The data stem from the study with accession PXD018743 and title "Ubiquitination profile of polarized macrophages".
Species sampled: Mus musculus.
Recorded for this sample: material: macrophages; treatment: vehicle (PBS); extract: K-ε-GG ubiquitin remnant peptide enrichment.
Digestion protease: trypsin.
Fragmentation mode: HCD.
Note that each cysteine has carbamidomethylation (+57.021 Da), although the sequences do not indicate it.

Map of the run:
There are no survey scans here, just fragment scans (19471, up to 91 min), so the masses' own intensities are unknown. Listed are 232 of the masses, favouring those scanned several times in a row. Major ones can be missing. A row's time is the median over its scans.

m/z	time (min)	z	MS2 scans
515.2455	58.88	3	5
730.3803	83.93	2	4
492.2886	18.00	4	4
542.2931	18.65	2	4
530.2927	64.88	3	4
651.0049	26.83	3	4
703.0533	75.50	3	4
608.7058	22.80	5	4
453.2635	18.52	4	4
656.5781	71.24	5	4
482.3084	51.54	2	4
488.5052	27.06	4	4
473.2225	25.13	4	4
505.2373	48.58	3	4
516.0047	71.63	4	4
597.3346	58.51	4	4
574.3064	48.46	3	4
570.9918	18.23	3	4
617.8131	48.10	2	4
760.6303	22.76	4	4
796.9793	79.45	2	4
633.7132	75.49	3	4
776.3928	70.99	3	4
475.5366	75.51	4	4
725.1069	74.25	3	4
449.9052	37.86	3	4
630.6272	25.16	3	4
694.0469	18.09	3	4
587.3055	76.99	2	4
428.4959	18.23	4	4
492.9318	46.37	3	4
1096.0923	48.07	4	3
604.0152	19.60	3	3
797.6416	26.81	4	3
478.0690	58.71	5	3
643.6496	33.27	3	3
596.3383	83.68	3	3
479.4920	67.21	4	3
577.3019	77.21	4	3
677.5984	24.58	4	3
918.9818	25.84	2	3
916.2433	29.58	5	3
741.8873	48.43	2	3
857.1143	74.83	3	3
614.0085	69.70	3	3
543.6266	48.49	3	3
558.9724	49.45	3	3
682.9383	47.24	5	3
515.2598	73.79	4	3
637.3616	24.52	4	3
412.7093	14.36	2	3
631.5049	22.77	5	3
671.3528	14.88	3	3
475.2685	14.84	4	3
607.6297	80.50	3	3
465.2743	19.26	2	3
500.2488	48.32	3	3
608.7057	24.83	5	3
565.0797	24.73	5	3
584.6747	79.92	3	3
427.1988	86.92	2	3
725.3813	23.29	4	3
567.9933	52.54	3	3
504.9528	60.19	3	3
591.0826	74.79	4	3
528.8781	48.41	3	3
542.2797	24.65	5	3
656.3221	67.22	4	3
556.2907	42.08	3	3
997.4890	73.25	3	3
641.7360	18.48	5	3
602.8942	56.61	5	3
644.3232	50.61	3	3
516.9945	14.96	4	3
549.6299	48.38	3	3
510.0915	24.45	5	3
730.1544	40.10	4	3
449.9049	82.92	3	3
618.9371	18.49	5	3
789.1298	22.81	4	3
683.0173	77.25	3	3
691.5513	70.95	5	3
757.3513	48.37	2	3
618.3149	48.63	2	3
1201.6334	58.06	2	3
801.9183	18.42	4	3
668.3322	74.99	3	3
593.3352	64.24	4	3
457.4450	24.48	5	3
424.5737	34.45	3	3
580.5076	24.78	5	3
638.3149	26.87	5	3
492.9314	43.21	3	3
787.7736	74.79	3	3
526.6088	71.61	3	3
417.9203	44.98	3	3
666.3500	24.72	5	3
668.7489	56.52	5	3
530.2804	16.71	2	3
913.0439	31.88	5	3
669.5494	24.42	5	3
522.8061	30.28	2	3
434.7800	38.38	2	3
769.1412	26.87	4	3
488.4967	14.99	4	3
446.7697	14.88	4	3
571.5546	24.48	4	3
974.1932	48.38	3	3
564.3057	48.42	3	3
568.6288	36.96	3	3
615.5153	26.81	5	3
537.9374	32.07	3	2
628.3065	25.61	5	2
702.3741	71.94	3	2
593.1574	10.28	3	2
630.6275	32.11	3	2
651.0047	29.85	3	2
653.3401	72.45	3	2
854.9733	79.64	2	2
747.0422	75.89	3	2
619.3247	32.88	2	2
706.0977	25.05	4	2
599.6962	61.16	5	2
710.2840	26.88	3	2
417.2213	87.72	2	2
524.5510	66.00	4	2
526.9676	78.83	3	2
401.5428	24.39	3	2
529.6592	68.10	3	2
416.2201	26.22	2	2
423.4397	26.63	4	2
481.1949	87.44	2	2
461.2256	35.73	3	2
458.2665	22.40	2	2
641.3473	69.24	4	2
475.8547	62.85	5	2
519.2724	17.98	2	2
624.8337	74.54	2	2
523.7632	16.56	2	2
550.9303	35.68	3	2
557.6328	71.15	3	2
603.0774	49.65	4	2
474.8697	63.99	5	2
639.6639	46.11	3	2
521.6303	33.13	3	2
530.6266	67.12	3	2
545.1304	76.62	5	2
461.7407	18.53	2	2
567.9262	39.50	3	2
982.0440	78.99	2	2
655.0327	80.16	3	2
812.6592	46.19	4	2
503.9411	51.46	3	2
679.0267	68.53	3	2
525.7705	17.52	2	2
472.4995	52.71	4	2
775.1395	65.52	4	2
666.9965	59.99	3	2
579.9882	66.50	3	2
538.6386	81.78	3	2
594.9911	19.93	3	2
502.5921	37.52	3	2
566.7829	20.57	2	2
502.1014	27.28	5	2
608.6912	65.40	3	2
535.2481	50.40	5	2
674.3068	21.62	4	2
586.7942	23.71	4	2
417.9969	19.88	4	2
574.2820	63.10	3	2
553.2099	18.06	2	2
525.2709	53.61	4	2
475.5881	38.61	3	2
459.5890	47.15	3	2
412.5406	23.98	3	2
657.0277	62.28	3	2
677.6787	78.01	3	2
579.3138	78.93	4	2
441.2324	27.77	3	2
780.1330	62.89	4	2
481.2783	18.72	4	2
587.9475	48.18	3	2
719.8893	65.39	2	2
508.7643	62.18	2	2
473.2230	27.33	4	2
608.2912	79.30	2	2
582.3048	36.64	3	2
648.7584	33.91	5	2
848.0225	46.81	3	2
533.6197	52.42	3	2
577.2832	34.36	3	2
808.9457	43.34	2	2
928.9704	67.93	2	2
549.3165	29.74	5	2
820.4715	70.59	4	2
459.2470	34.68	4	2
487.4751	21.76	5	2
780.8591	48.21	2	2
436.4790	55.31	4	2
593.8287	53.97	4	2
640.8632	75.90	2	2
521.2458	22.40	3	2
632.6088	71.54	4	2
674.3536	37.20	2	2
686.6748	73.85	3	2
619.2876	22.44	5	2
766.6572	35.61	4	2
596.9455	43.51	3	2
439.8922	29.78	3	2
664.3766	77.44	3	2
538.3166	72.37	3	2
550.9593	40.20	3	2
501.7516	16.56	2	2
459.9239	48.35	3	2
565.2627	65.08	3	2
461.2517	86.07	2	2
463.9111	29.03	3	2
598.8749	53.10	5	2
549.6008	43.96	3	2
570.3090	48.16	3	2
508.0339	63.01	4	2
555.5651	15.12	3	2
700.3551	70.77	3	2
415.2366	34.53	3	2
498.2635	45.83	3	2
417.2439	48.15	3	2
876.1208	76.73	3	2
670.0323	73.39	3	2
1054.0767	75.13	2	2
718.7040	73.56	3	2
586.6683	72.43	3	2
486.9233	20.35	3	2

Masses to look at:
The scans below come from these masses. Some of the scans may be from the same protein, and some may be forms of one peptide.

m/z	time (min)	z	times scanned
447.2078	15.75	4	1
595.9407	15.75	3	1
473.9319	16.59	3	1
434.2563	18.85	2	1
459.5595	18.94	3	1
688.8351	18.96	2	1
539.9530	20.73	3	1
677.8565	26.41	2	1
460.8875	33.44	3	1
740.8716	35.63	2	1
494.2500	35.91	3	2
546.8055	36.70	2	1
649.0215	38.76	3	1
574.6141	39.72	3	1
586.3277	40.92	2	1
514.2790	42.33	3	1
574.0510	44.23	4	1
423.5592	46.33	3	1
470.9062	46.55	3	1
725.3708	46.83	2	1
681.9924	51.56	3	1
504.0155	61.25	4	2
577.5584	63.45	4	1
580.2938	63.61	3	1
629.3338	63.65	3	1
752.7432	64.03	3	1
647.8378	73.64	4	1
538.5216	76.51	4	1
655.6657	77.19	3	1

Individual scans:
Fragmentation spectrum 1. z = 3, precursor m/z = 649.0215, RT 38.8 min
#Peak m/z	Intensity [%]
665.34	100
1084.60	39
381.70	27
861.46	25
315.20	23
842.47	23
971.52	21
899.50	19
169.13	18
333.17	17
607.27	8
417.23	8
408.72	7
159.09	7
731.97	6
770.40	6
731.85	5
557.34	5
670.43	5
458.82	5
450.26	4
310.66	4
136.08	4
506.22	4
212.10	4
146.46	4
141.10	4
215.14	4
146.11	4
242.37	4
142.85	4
Rank 1: ARPEPNPVIEGDLK(+114.04)PAK
P(correct): 0.98
Assigned peaks: 315.20 (y3); 557.34 (y4); 670.43 (y5); 842.47 (y7); 971.52 (y8); 1084.60 (y9); 665.34 (b6); 333.17 (b6++); 381.70 (b7++); 861.46 (b8); 212.10 (internal PN)

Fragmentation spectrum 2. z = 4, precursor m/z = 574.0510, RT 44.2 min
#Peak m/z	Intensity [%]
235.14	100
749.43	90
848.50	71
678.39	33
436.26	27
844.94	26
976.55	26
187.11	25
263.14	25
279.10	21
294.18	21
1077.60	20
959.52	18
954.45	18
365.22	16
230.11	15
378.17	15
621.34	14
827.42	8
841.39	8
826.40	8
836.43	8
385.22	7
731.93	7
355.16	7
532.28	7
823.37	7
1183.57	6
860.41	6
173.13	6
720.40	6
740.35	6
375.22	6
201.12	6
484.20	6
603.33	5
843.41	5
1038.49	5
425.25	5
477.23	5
Rank 1: unidentified

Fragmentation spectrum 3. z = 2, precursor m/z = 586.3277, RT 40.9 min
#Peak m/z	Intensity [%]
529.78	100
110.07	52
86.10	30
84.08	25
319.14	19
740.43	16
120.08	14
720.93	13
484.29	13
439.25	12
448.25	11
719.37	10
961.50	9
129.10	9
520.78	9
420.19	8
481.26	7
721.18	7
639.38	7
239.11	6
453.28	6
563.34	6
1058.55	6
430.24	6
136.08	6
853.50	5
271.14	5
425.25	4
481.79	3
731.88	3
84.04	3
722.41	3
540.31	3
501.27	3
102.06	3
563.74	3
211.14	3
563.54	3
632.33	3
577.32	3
Rank 1: IPK(+114.04)SLVTHY
P(correct): 0.99
Assigned peaks: 319.14 (y2); 420.19 (y3); 632.33 (y5); 719.37 (y6); 961.50 (y7); 481.26 (y7++); 1058.55 (y8); 529.78 (y8++); 211.14 (b2); 453.28 (b3); 540.31 (b4); 520.78 (y8-H2O++); 577.32 (parent-H2O++); 239.11 (internal TH); 639.38 (internal PK(+114.04)SLV); 740.43 (internal PK(+114.04)SLVT); 86.10 (Imm-L/I); 110.07 (Imm-H); 136.08 (Imm-Y)

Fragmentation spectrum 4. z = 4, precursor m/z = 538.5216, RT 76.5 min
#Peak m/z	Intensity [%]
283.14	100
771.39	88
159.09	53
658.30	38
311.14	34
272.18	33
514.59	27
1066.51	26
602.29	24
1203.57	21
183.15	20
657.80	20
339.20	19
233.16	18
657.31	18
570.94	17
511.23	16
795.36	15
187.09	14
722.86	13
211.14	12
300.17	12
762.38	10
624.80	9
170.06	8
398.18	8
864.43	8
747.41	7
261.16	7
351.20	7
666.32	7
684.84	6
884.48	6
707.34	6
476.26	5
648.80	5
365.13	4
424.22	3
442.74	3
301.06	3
Rank 1: YFLWPLQHGTLHFCGFK
P(correct): 0.99
Assigned peaks: 351.20 (y3); 511.23 (y4); 658.30 (y5); 795.36 (y6); 398.18 (y6++); 1066.51 (y9); 1203.57 (y10); 602.29 (y10++); 666.32 (y11++); 722.86 (y12++); 771.39 (y13++); 514.59 (y13+++); 864.43 (y14++); 311.14 (b2); 424.22 (b3); 657.31 (y11-H2O++); 657.80 (y11-NH3++); 762.38 (y13-H2O++); 283.14 (a2); 183.15 (internal PL-CO); 211.14 (internal PL); 233.16 (internal FL-CO); 261.16 (internal FL); 272.18 (internal LW-CO); 300.17 (internal LW); 339.20 (internal PLQ); 365.13 (internal FCG); 476.26 (internal PLQH); 159.09 (Imm-W)

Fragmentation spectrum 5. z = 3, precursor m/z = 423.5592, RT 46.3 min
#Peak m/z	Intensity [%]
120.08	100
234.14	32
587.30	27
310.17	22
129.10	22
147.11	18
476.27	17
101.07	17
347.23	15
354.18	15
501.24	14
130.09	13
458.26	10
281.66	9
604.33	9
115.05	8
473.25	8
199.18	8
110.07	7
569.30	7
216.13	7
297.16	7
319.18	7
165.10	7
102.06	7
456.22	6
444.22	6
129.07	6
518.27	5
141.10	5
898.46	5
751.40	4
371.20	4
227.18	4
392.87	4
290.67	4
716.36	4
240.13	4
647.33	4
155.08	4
Rank 1: QK(+114.04)FFQELSK
P(correct): 0.99
Assigned peaks: 147.11 (y1); 234.14 (y2); 347.23 (y3); 476.27 (y4); 604.33 (y5); 751.40 (y6); 898.46 (y7); 371.20 (b2); 518.27 (b3); 129.10 (y1-H2O); 130.09 (y1-NH3); 216.13 (y2-H2O); 458.26 (y4-H2O); 587.30 (y5-NH3); 354.18 (b2-NH3); 501.24 (b3-NH3); 647.33 (b4-H2O); 101.07 (a1); 102.06 (Imm-E); 120.08 (Imm-F)

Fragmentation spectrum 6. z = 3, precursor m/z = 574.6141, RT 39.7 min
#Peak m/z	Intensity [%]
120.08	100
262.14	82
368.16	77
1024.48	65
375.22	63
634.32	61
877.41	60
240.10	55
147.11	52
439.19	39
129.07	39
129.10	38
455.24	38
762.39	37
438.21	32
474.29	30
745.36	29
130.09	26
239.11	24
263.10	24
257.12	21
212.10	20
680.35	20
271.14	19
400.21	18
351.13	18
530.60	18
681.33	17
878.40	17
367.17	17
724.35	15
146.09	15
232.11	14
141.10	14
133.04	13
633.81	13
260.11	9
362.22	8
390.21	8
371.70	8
Rank 1: QQQAK(+114.04)FDQCVLDK
P(correct): 0.99
Assigned peaks: 147.11 (y1); 262.14 (y2); 375.22 (y3); 474.29 (y4); 634.32 (y5); 762.39 (y6); 877.41 (y7); 1024.48 (y8); 633.81 (y9++); 257.12 (b2); 129.10 (y1-H2O); 130.09 (y1-NH3); 745.36 (y6-NH3); 724.35 (y11-H2O++); 239.11 (b2-H2O); 240.10 (b2-NH3); 367.17 (b3-H2O); 368.16 (b3-NH3); 438.21 (b4-H2O); 439.19 (b4-NH3); 680.35 (b5-H2O); 681.33 (b5-NH3); 232.11 (internal CV-CO); 260.11 (internal CV); 263.10 (internal FD); 362.22 (internal K(+114.04)F-CO); 390.21 (internal K(+114.04)F); 120.08 (Imm-F); 133.04 (Imm-C(cam))

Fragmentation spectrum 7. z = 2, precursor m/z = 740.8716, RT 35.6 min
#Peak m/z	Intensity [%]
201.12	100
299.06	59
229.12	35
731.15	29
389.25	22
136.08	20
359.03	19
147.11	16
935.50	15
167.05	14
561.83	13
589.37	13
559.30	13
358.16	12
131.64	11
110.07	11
Rank 1: DLETSSCVSIK(+114.04)K
P(correct): 0.98
Assigned peaks: 147.11 (y1); 389.25 (y2); 589.37 (y4); 935.50 (y7); 229.12 (b2); 358.16 (b3); 201.12 (a2)

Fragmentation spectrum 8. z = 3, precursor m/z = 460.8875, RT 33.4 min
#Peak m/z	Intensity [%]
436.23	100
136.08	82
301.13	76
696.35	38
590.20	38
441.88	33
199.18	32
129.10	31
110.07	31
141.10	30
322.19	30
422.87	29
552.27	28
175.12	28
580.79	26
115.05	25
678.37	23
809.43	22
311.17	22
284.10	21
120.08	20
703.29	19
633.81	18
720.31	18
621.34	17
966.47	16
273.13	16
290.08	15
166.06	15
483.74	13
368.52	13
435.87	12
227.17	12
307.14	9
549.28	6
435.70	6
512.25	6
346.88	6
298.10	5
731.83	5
Rank 1: YHCELK(+114.04)NFR
P(correct): 0.99
Assigned peaks: 175.12 (y1); 322.19 (y2); 436.23 (y3); 678.37 (y4); 301.13 (b2); 590.20 (b4); 703.29 (b5); 273.13 (a2); 290.08 (internal CE); 298.10 (internal HC); 110.07 (Imm-H); 120.08 (Imm-F); 136.08 (Imm-Y)

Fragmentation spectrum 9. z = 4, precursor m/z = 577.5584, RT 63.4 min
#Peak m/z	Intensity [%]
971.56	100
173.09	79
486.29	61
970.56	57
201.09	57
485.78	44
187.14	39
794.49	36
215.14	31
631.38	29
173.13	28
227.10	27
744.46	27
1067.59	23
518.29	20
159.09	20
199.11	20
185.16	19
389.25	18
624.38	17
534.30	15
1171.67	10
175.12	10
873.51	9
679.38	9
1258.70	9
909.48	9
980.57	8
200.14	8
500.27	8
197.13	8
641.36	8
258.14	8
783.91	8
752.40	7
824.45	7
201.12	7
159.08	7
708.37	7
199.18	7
Rank 1: AEAGGLK(+114.04)EQELSWGLHQIVK
P(correct): 0.90
Assigned peaks: 624.38 (y5); 794.49 (y7); 980.57 (y8); 1067.59 (y9); 534.30 (y9++); 783.91 (y13++); 641.36 (y15+++); 679.38 (y17+++); 201.09 (b2); 173.09 (a2); 159.09 (Imm-W)

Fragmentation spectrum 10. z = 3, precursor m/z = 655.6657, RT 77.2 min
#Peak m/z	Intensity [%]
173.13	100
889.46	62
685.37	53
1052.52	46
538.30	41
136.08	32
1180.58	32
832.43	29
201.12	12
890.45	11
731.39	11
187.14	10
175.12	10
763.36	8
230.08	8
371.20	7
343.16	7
Rank 1: SLNDLK(+114.04)QYGFFSYLR
P(correct): 0.99
Assigned peaks: 175.12 (y1); 538.30 (y4); 685.37 (y5); 832.43 (y6); 889.46 (y7); 1052.52 (y8); 1180.58 (y9); 201.12 (b2); 173.13 (a2); 230.08 (internal ND); 343.16 (internal LND); 371.20 (internal K(+114.04)Q); 136.08 (Imm-Y)

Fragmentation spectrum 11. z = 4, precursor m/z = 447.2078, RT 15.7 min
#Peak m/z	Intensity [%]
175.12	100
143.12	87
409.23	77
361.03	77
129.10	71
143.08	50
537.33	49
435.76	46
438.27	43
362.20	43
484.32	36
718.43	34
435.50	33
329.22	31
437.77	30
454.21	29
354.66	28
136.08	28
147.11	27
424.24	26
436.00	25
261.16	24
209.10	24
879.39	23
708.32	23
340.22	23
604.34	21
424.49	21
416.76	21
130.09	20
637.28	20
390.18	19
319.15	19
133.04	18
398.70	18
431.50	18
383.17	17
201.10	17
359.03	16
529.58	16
Rank 1: AAAHHYGAQCDK(+114.04)TNK
P(correct): 0.99
Assigned peaks: 147.11 (y1); 261.16 (y2); 362.20 (y3); 604.34 (y4); 879.39 (y6); 143.08 (b2); 708.32 (b7); 354.66 (b7++); 390.18 (b8++); 454.21 (b9++); 129.10 (y1-H2O); 130.09 (y1-NH3); 133.04 (Imm-C(cam)); 136.08 (Imm-Y)

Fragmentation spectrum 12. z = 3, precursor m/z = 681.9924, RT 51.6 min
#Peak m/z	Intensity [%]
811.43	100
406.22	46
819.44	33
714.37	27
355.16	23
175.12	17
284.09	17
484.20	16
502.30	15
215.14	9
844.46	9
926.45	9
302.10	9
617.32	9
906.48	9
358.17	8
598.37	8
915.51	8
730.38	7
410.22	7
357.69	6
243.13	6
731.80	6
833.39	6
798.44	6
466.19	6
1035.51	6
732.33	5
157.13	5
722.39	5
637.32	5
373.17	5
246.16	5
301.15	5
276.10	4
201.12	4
Rank 1: EGDVTSGMVK(+114.04)DPPDVLDR
P(correct): 0.90
Assigned peaks: 175.12 (y1); 502.30 (y4); 617.32 (y5); 714.37 (y6); 357.69 (y6++); 811.43 (y7); 406.22 (y7++); 926.45 (y8); 302.10 (b3); 284.09 (b3-H2O); 484.20 (b5-H2O); 201.12 (internal VT); 276.10 (internal SGM); 358.17 (internal K(+114.04)D); 373.17 (internal GDVT); 637.32 (internal PPDVLD)

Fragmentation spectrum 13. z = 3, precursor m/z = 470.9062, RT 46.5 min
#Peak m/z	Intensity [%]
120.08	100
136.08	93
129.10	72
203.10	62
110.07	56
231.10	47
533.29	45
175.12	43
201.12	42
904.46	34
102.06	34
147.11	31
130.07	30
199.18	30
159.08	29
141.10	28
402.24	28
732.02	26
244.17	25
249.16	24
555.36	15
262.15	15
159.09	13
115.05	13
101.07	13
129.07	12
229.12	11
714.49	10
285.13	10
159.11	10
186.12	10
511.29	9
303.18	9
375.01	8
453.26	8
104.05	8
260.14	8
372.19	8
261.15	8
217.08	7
Rank 1: TEYLEK(+114.04)MVQR
P(correct): 0.95
Assigned peaks: 175.12 (y1); 303.18 (y2); 402.24 (y3); 533.29 (y4); 904.46 (y6); 231.10 (b2); 203.10 (a2); 101.07 (Imm-Q); 102.06 (Imm-E); 104.05 (Imm-M); 136.08 (Imm-Y)

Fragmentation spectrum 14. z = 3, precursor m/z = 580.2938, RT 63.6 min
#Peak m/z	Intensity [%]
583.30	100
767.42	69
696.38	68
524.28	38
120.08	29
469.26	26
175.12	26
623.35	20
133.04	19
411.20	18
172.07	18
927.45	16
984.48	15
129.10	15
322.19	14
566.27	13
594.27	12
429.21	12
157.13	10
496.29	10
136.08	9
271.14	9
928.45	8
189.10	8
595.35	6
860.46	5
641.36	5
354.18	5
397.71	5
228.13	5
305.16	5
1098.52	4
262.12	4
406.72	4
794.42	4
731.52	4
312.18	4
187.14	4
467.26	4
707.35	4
Rank 1: EGK(+114.04)LVNGCALNFFR
P(correct): 0.99
Assigned peaks: 175.12 (y1); 322.19 (y2); 469.26 (y3); 583.30 (y4); 696.38 (y5); 767.42 (y6); 927.45 (y7); 984.48 (y8); 1098.52 (y9); 429.21 (b3); 641.36 (b5); 406.72 (b7++); 305.16 (y2-NH3); 566.27 (y4-NH3); 411.20 (b3-H2O); 524.28 (b4-H2O); 623.35 (b5-H2O); 312.18 (b5-H2O++); 794.42 (b7-H2O); 397.71 (b7-H2O++); 172.07 (internal NG); 228.13 (internal LN); 262.12 (internal NF); 271.14 (internal VNG); 120.08 (Imm-F); 133.04 (Imm-C(cam))

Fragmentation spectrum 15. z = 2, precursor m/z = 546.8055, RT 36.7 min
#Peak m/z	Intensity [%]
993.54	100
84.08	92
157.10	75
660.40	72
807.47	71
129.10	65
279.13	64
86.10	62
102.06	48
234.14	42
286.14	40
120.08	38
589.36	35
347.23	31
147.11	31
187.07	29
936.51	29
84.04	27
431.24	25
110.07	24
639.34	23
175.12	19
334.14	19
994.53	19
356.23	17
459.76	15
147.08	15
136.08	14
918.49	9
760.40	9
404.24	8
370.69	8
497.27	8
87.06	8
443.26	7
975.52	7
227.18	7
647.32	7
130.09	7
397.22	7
Rank 1: VGEFAK(+114.04)LSK
P(correct): 0.99
Assigned peaks: 147.11 (y1); 234.14 (y2); 347.23 (y3); 589.36 (y4); 660.40 (y5); 807.47 (y6); 404.24 (y6++); 936.51 (y7); 993.54 (y8); 497.27 (y8++); 157.10 (b2); 286.14 (b3); 130.09 (y1-NH3); 918.49 (y7-H2O); 459.76 (y7-H2O++); 975.52 (y8-H2O); 129.10 (a2); 187.07 (internal GE); 334.14 (internal GEF); 356.23 (internal K(+114.04)L); 443.26 (internal K(+114.04)LS); 84.04 (Imm-E-H2O); 84.08 (Imm-K-NH3); 86.10 (Imm-L/I); 102.06 (Imm-E); 120.08 (Imm-F)

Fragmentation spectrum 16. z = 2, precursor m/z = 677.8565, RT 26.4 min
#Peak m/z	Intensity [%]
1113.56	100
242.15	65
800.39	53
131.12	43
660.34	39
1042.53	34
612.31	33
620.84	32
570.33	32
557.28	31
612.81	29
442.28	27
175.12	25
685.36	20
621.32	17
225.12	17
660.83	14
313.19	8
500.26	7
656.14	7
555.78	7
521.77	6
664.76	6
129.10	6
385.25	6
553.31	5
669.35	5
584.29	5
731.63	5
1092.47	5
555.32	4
Rank 1: LQAK(+114.04)DDQGPIR
P(correct): 0.99
Assigned peaks: 175.12 (y1); 385.25 (y3); 442.28 (y4); 570.33 (y5); 685.36 (y6); 800.39 (y7); 1042.53 (y8); 521.77 (y8++); 1113.56 (y9); 557.28 (y9++); 242.15 (b2); 313.19 (b3); 555.32 (b4); 553.31 (y5-NH3); 612.31 (y10-H2O++); 612.81 (y10-NH3++); 225.12 (b2-NH3); 669.35 (parent-NH3++)

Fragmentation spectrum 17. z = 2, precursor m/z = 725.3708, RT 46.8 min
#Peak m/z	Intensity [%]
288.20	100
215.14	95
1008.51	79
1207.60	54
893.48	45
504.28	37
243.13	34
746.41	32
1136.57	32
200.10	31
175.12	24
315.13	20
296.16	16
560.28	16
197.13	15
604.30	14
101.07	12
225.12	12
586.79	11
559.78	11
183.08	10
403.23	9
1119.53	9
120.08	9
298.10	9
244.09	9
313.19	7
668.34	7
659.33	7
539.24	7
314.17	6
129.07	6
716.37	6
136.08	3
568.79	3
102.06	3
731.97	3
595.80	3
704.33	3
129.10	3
Rank 1: EIAQDFK(+114.04)TDLR
P(correct): 0.99
Assigned peaks: 175.12 (y1); 288.20 (y2); 403.23 (y3); 504.28 (y4); 746.41 (y5); 893.48 (y6); 1008.51 (y7); 1136.57 (y8); 568.79 (y8++); 1207.60 (y9); 604.30 (y9++); 243.13 (b2); 314.17 (b3); 559.78 (y8-H2O++); 560.28 (y8-NH3++); 225.12 (b2-H2O); 296.16 (b3-H2O); 539.24 (b5-H2O); 102.06 (a1); 215.14 (a2); 716.37 (parent-H2O++); 200.10 (internal AQ); 244.09 (internal QD); 313.19 (internal IAQ); 315.13 (internal AQD); 101.07 (Imm-Q); 120.08 (Imm-F)

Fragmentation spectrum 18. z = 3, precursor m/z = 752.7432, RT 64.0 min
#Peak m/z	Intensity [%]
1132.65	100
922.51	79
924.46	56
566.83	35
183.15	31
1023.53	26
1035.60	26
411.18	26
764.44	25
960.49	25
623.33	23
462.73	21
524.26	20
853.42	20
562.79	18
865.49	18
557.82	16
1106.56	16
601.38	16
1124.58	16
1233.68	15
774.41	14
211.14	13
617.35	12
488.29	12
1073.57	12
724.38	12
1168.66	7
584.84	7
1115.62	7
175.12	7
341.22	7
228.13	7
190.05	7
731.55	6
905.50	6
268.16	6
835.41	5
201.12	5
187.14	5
Rank 1: CLHIVTEAVTPLGTYLK(+114.04)AR
P(correct): 0.99
Assigned peaks: 175.12 (y1); 488.29 (y3); 601.38 (y4); 764.44 (y5); 865.49 (y6); 922.51 (y7); 1035.60 (y8); 1132.65 (y9); 566.83 (y9++); 1233.68 (y10); 617.35 (y10++); 411.18 (b3); 524.26 (b4); 623.33 (b5); 724.38 (b6); 853.42 (b7); 924.46 (b8); 462.73 (b8++); 1023.53 (b9); 1124.58 (b10); 562.79 (b10++); 1115.62 (y9-NH3); 557.82 (y9-H2O++); 835.41 (b7-H2O); 1106.56 (b10-H2O); 183.15 (internal PL-CO); 201.12 (internal VT); 211.14 (internal PL); 268.16 (internal PLG)

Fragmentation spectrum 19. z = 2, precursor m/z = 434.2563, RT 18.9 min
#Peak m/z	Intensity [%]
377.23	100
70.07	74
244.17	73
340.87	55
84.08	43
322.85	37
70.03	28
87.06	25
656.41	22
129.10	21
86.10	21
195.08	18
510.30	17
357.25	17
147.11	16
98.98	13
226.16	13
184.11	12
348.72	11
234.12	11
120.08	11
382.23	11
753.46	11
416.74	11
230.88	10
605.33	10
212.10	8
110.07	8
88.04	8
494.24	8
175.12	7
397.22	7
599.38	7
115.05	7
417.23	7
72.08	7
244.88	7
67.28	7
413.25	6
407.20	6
Rank 1: NPGK(+114.04)IPK
P(correct): 0.99
Assigned peaks: 147.11 (y1); 244.17 (y2); 357.25 (y3); 599.38 (y4); 656.41 (y5); 753.46 (y6); 377.23 (y6++); 212.10 (b2); 129.10 (y1-H2O); 226.16 (y2-H2O); 195.08 (b2-NH3); 494.24 (b4-NH3); 87.06 (a1); 184.11 (a2); 397.22 (internal PGK(+114.04)); 413.25 (internal GK(+114.04)I); 510.30 (internal PGK(+114.04)I); 70.07 (Imm-P); 84.08 (Imm-K-NH3); 86.10 (Imm-L/I)

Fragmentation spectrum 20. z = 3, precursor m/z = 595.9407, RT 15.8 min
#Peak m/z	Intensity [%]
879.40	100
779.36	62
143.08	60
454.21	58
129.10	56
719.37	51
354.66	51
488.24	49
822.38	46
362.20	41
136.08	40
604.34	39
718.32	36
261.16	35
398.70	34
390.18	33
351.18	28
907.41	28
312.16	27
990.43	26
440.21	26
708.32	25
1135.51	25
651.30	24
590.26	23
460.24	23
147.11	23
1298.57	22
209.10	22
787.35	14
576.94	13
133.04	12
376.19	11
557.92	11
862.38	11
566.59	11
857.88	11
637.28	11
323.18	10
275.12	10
Same neutral mass as scan 11, at another charge and at about the same time. The peaks in common include that scan's b7++, b8++, b9++, y1, y2, y3, y4 and y6.
Rank 1: AAAHHYGAQCDK(+114.04)TNK
P(correct): 0.99
Assigned peaks: 147.11 (y1); 261.16 (y2); 362.20 (y3); 604.34 (y4); 719.37 (y5); 879.40 (y6); 440.21 (y6++); 1135.51 (y9); 1298.57 (y10); 718.32 (y11++); 822.38 (y13++); 857.88 (y14++); 143.08 (b2); 351.18 (b4); 488.24 (b5); 651.30 (b6); 708.32 (b7); 354.66 (b7++); 779.36 (b8); 390.18 (b8++); 907.41 (b9); 454.21 (b9++); 129.10 (y1-H2O); 862.38 (y6-NH3); 990.43 (y7-NH3); 323.18 (a4); 460.24 (a5); 590.26 (parent-NH3+++); 209.10 (internal AH); 275.12 (internal HH); 133.04 (Imm-C(cam)); 136.08 (Imm-Y)

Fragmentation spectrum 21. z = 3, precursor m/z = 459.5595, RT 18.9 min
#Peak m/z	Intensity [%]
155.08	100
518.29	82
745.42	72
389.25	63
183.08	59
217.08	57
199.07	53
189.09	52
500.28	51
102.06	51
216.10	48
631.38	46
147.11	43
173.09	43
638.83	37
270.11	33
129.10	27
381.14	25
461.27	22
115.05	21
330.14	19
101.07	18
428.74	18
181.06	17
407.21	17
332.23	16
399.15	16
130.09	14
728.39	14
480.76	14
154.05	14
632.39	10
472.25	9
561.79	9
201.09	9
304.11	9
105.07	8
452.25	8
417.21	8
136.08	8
Rank 1: EASESQNLEK(+114.04)K
P(correct): 0.99
Assigned peaks: 147.11 (y1); 389.25 (y2); 518.29 (y3); 631.38 (y4); 745.42 (y5); 480.76 (y7++); 201.09 (b2); 129.10 (y1-H2O); 130.09 (y1-NH3); 500.28 (y3-H2O); 728.39 (y5-NH3); 472.25 (y7-NH3++); 183.08 (b2-H2O); 270.11 (b3-H2O); 399.15 (b4-H2O); 102.06 (a1); 173.09 (a2); 189.09 (internal SE-CO); 199.07 (internal SE-H2O); 216.10 (internal SQ); 217.08 (internal SE); 304.11 (internal SES); 330.14 (internal SQN); 101.07 (Imm-Q)

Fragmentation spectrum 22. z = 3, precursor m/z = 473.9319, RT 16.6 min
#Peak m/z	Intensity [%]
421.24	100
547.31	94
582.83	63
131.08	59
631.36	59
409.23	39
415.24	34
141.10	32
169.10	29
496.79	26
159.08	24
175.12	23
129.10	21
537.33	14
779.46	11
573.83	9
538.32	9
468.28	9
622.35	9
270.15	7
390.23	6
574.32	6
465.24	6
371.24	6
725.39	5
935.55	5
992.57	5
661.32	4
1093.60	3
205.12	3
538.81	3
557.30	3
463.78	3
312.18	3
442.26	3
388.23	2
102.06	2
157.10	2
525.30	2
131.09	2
Rank 1: SAPATGGVK(+114.04)KPHR
P(correct): 0.98
Assigned peaks: 175.12 (y1); 312.18 (y2); 409.23 (y3); 205.12 (y3++); 537.33 (y4); 779.46 (y5); 390.23 (y5++); 935.55 (y7); 468.28 (y7++); 992.57 (y8); 496.79 (y8++); 547.31 (y9++); 582.83 (y10++); 631.36 (y11++); 421.24 (y11+++); 159.08 (b2); 573.83 (y10-H2O++); 574.32 (y10-NH3++); 622.35 (y11-H2O++); 131.08 (a2); 129.10 (internal GV-CO); 141.10 (internal AP-CO); 157.10 (internal GV); 169.10 (internal AP); 270.15 (internal PAT); 371.24 (internal K(+114.04)K)

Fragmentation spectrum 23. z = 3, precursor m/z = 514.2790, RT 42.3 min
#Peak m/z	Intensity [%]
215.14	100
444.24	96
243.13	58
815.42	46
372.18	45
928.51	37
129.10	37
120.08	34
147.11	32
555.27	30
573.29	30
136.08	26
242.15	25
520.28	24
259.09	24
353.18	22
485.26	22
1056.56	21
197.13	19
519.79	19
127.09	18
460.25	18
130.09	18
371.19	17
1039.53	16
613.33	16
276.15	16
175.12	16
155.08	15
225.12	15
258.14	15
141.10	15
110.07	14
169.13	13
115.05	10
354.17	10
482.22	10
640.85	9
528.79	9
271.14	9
Rank 1: LEEIQIK(+114.04)EPAEK
P(correct): 0.99
Assigned peaks: 147.11 (y1); 276.15 (y2); 444.24 (y4); 573.29 (y5); 815.42 (y6); 928.51 (y7); 1056.56 (y8); 528.79 (y8++); 243.13 (b2); 372.18 (b3); 485.26 (b4); 129.10 (y1-H2O); 130.09 (y1-NH3); 258.14 (y2-H2O); 555.27 (y5-H2O); 519.79 (y8-H2O++); 520.28 (y8-NH3++); 640.85 (y10-H2O++); 225.12 (b2-H2O); 354.17 (b3-H2O); 215.14 (a2); 242.15 (internal IQ); 259.09 (internal EE); 353.18 (internal EIQ-H2O); 371.19 (internal EIQ); 613.33 (internal QIK(+114.04)E)

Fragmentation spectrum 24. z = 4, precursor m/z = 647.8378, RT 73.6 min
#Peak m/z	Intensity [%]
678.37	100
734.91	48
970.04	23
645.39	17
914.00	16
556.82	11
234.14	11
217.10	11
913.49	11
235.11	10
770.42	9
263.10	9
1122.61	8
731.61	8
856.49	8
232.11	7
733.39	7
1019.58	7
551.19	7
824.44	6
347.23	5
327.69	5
Rank 1: FDQCVLDK(+114.04)LGWVRPDLGQLSK
P(correct): 0.99
Assigned peaks: 234.14 (y2); 347.23 (y3); 645.39 (y6); 556.82 (y10++); 678.37 (y12++); 734.91 (y13++); 913.49 (y15++); 970.04 (y16++); 1019.58 (y17++); 733.39 (y18+++); 263.10 (b2); 551.19 (b4); 235.11 (a2); 914.00 (y15++ M+1)

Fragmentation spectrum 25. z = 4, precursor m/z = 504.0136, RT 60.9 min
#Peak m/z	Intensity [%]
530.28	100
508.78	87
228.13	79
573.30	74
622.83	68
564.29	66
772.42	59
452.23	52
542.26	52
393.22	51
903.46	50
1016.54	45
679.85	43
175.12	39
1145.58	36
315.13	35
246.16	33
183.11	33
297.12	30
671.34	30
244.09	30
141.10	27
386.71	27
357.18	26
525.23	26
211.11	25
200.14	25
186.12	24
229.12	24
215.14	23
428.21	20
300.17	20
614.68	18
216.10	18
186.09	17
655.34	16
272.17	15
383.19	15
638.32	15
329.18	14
Rank 1: LNEANLNVELMK(+114.04)HFAR
P(correct): 0.99
Assigned peaks: 175.12 (y1); 246.16 (y2); 393.22 (y3); 530.28 (y4); 772.42 (y5); 386.71 (y5++); 903.46 (y6); 452.23 (y6++); 1016.54 (y7); 508.78 (y7++); 1145.58 (y8); 573.30 (y8++); 622.83 (y9++); 679.85 (y10++); 228.13 (b2); 357.18 (b3); 428.21 (b4); 542.26 (b5); 655.34 (b6); 564.29 (y8-H2O++); 671.34 (y10-NH3++); 211.11 (b2-NH3); 525.23 (b5-NH3); 638.32 (b6-NH3); 200.14 (a2); 329.18 (a3); 186.09 (internal AN); 216.10 (internal NE-CO); 229.12 (internal VE); 244.09 (internal NE); 297.12 (internal NEA-H2O); 315.13 (internal NEA)

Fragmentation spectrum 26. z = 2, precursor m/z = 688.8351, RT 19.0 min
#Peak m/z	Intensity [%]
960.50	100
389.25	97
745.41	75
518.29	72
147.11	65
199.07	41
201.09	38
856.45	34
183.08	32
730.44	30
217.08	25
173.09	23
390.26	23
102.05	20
The same neutral mass as scan 21, at another charge and at about the same time. The peaks in common include scan 21's b2, y1, y2, y3 and y5.
Rank 1: EASESQNLEK(+114.04)K
P(correct): 0.95
Assigned peaks: 147.11 (y1); 389.25 (y2); 518.29 (y3); 745.41 (y5); 960.50 (y7); 201.09 (b2); 856.45 (y6-NH3); 183.08 (b2-H2O); 102.05 (a1); 173.09 (a2); 199.07 (internal SE-H2O); 217.08 (internal SE)

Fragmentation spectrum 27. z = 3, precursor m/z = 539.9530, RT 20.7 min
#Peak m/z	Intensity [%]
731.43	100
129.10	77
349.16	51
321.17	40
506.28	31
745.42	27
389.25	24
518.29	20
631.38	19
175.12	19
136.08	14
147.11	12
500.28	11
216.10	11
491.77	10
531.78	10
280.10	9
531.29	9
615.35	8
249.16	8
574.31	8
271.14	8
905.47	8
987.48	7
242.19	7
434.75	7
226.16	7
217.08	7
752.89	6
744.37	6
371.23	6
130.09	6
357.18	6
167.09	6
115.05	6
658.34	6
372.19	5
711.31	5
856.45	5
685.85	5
Compared with scan 21, this peptide measures about 241.18 Da heavier. Recurring here: that scan's y1, y2, y3, y4 and y5.
Rank 1: IKEASESQNLEK(+114.04)K
P(correct): 0.99
Assigned peaks: 147.11 (y1); 389.25 (y2); 518.29 (y3); 631.38 (y4); 745.42 (y5); 752.89 (y12++); 242.19 (b2); 371.23 (b3); 658.34 (b6); 987.48 (b9); 129.10 (y1-H2O); 130.09 (y1-NH3); 500.28 (y3-H2O); 856.45 (y6-NH3); 744.37 (y12-NH3++); 321.17 (b6-NH3++); 357.18 (internal NLE)

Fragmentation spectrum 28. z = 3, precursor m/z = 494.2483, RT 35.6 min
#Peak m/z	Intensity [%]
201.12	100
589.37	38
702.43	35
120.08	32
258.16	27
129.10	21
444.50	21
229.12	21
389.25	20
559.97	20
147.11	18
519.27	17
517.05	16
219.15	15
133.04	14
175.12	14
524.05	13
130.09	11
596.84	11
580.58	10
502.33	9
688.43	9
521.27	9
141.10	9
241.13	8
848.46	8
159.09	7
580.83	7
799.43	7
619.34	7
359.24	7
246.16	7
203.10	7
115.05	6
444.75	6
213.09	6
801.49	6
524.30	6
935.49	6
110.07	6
The same neutral mass as scan 7, in a different charge state and at about the same time. Recurring here: scan 7's b2, y1, y2, y4 and y7.
Rank 1: DLETSSCVSIK(+114.04)K
P(correct): 0.99
Assigned peaks: 147.11 (y1); 389.25 (y2); 502.33 (y3); 589.37 (y4); 688.43 (y5); 848.46 (y6); 935.49 (y7); 229.12 (b2); 129.10 (y1-H2O); 130.09 (y1-NH3); 201.12 (a2); 133.04 (Imm-C(cam))

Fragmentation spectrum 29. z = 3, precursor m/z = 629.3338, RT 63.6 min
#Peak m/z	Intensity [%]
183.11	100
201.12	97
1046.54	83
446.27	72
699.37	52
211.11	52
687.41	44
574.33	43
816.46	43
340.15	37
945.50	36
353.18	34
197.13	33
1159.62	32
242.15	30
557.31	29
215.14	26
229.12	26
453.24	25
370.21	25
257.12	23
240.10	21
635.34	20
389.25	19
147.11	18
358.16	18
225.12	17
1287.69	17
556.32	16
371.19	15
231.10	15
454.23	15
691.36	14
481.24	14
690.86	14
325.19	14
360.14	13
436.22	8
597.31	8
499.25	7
Rank 1: EVEIQQLTEELQGK(+114.04)K
P(correct): 0.98
Assigned peaks: 147.11 (y1); 389.25 (y2); 446.27 (y3); 574.33 (y4); 687.41 (y5); 816.46 (y6); 945.50 (y7); 1046.54 (y8); 1159.62 (y9); 1287.69 (y10); 229.12 (b2); 358.16 (b3); 556.32 (y4-H2O); 557.31 (y4-NH3); 635.34 (y10-H2O++); 699.37 (y11-H2O++); 211.11 (b2-H2O); 340.15 (b3-H2O); 453.24 (b4-H2O); 201.12 (a2); 197.13 (internal LT-H2O); 215.14 (internal LT); 231.10 (internal TE); 242.15 (internal IQ); 257.12 (internal QQ); 353.18 (internal EIQ-H2O); 360.14 (internal TEE); 370.21 (internal IQQ); 371.19 (internal EIQ); 499.25 (internal EIQQ)

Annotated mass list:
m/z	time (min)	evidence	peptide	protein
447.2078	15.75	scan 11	AAAHHYGAQCDK(+114.04)TNK	Ndufa8
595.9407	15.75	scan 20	AAAHHYGAQCDK(+114.04)TNK	Ndufa8
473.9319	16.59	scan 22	SAPATGGVK(+114.04)KPHR	H3c1 (or a close relative)
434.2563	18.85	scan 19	NPGK(+114.04)IPK	Scyl1
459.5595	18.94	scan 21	EASESQNLEK(+114.04)K	Uimc1
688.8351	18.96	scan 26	EASESQNLEK(+114.04)K	Uimc1
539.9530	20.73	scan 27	IKEASESQNLEK(+114.04)K	Uimc1
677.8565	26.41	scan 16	LQAK(+114.04)DDQGPIR	Scyl1
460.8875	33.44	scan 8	YHCELK(+114.04)NFR	Smc5
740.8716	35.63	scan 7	DLETSSCVSIK(+114.04)K	Uimc1
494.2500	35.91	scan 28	DLETSSCVSIK(+114.04)K	Uimc1
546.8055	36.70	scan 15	VGEFAK(+114.04)LSK	Smc5
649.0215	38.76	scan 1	ARPEPNPVIEGDLK(+114.04)PAK	Ndufa8
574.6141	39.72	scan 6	QQQAK(+114.04)FDQCVLDK	Ndufa8
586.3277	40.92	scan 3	IPK(+114.04)SLVTHY	Scyl1
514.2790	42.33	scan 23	LEEIQIK(+114.04)EPAEK	Scyl1
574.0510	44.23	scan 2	no label	-
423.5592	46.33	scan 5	QK(+114.04)FFQELSK	Scyl1
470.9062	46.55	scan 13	TEYLEK(+114.04)MVQR	Smc5
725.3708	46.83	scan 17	EIAQDFK(+114.04)TDLR	H3c1 (or a close relative)
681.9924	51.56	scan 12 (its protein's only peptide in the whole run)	EGDVTSGMVK(+114.04)DPPDVLDR	Zfr (rests on one peptide)
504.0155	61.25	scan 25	LNEANLNVELMK(+114.04)HFAR	Scyl1
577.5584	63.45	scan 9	AEAGGLK(+114.04)EQELSWGLHQIVK	Scyl1
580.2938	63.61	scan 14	EGK(+114.04)LVNGCALNFFR	Ndufa8
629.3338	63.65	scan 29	EVEIQQLTEELQGK(+114.04)K	Smc5
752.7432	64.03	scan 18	CLHIVTEAVTPLGTYLK(+114.04)AR	Scyl1
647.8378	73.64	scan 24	FDQCVLDK(+114.04)LGWVRPDLGQLSK	Ndufa8
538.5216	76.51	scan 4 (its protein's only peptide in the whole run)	YFLWPLQHGTLHFCGFK	Nqo2 (rests on one peptide)
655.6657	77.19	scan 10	SLNDLK(+114.04)QYGFFSYLR	Smc5

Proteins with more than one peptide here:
- Scans 1, 6, 11, 14, 20 and 24: 5 peptides of NADH dehydrogenase [ubiquinone] 1 alpha subcomplex subunit 8 (Ndufa8, Q9DCJ5). These scans cover residues 27-41, 59-72, 102-127 and 146-162 of its 172 residues.
- Scans 3, 5, 9, 16, 18, 19, 23 and 25: 8 peptides of N-terminal kinase-like protein (Scyl1, Q9EQC5). These scans cover residues 88-126, 228-240, 279-299 and 419-445 of its 806 residues.
- Scans 7, 21, 26, 27 and 28: 3 peptides of BRCA1-A complex subunit RAP80 (Uimc1, Q5U5Q9). These scans cover residues 8-32 of its 727 residues.
- Scans 8, 10, 13, 15 and 29: 5 peptides of Structural maintenance of chromosomes protein 5 (Smc5, Q8CG46). These scans cover residues 184-192, 211-219, 233-242, 553-567 and 897-911 of its 1101 residues.
- Scans 17 and 22: 2 peptides of Histone H3.1 (H3c1, P68433). These scans cover residues 29-41 and 74-84 of its 136 residues. Each could also come from a close relative.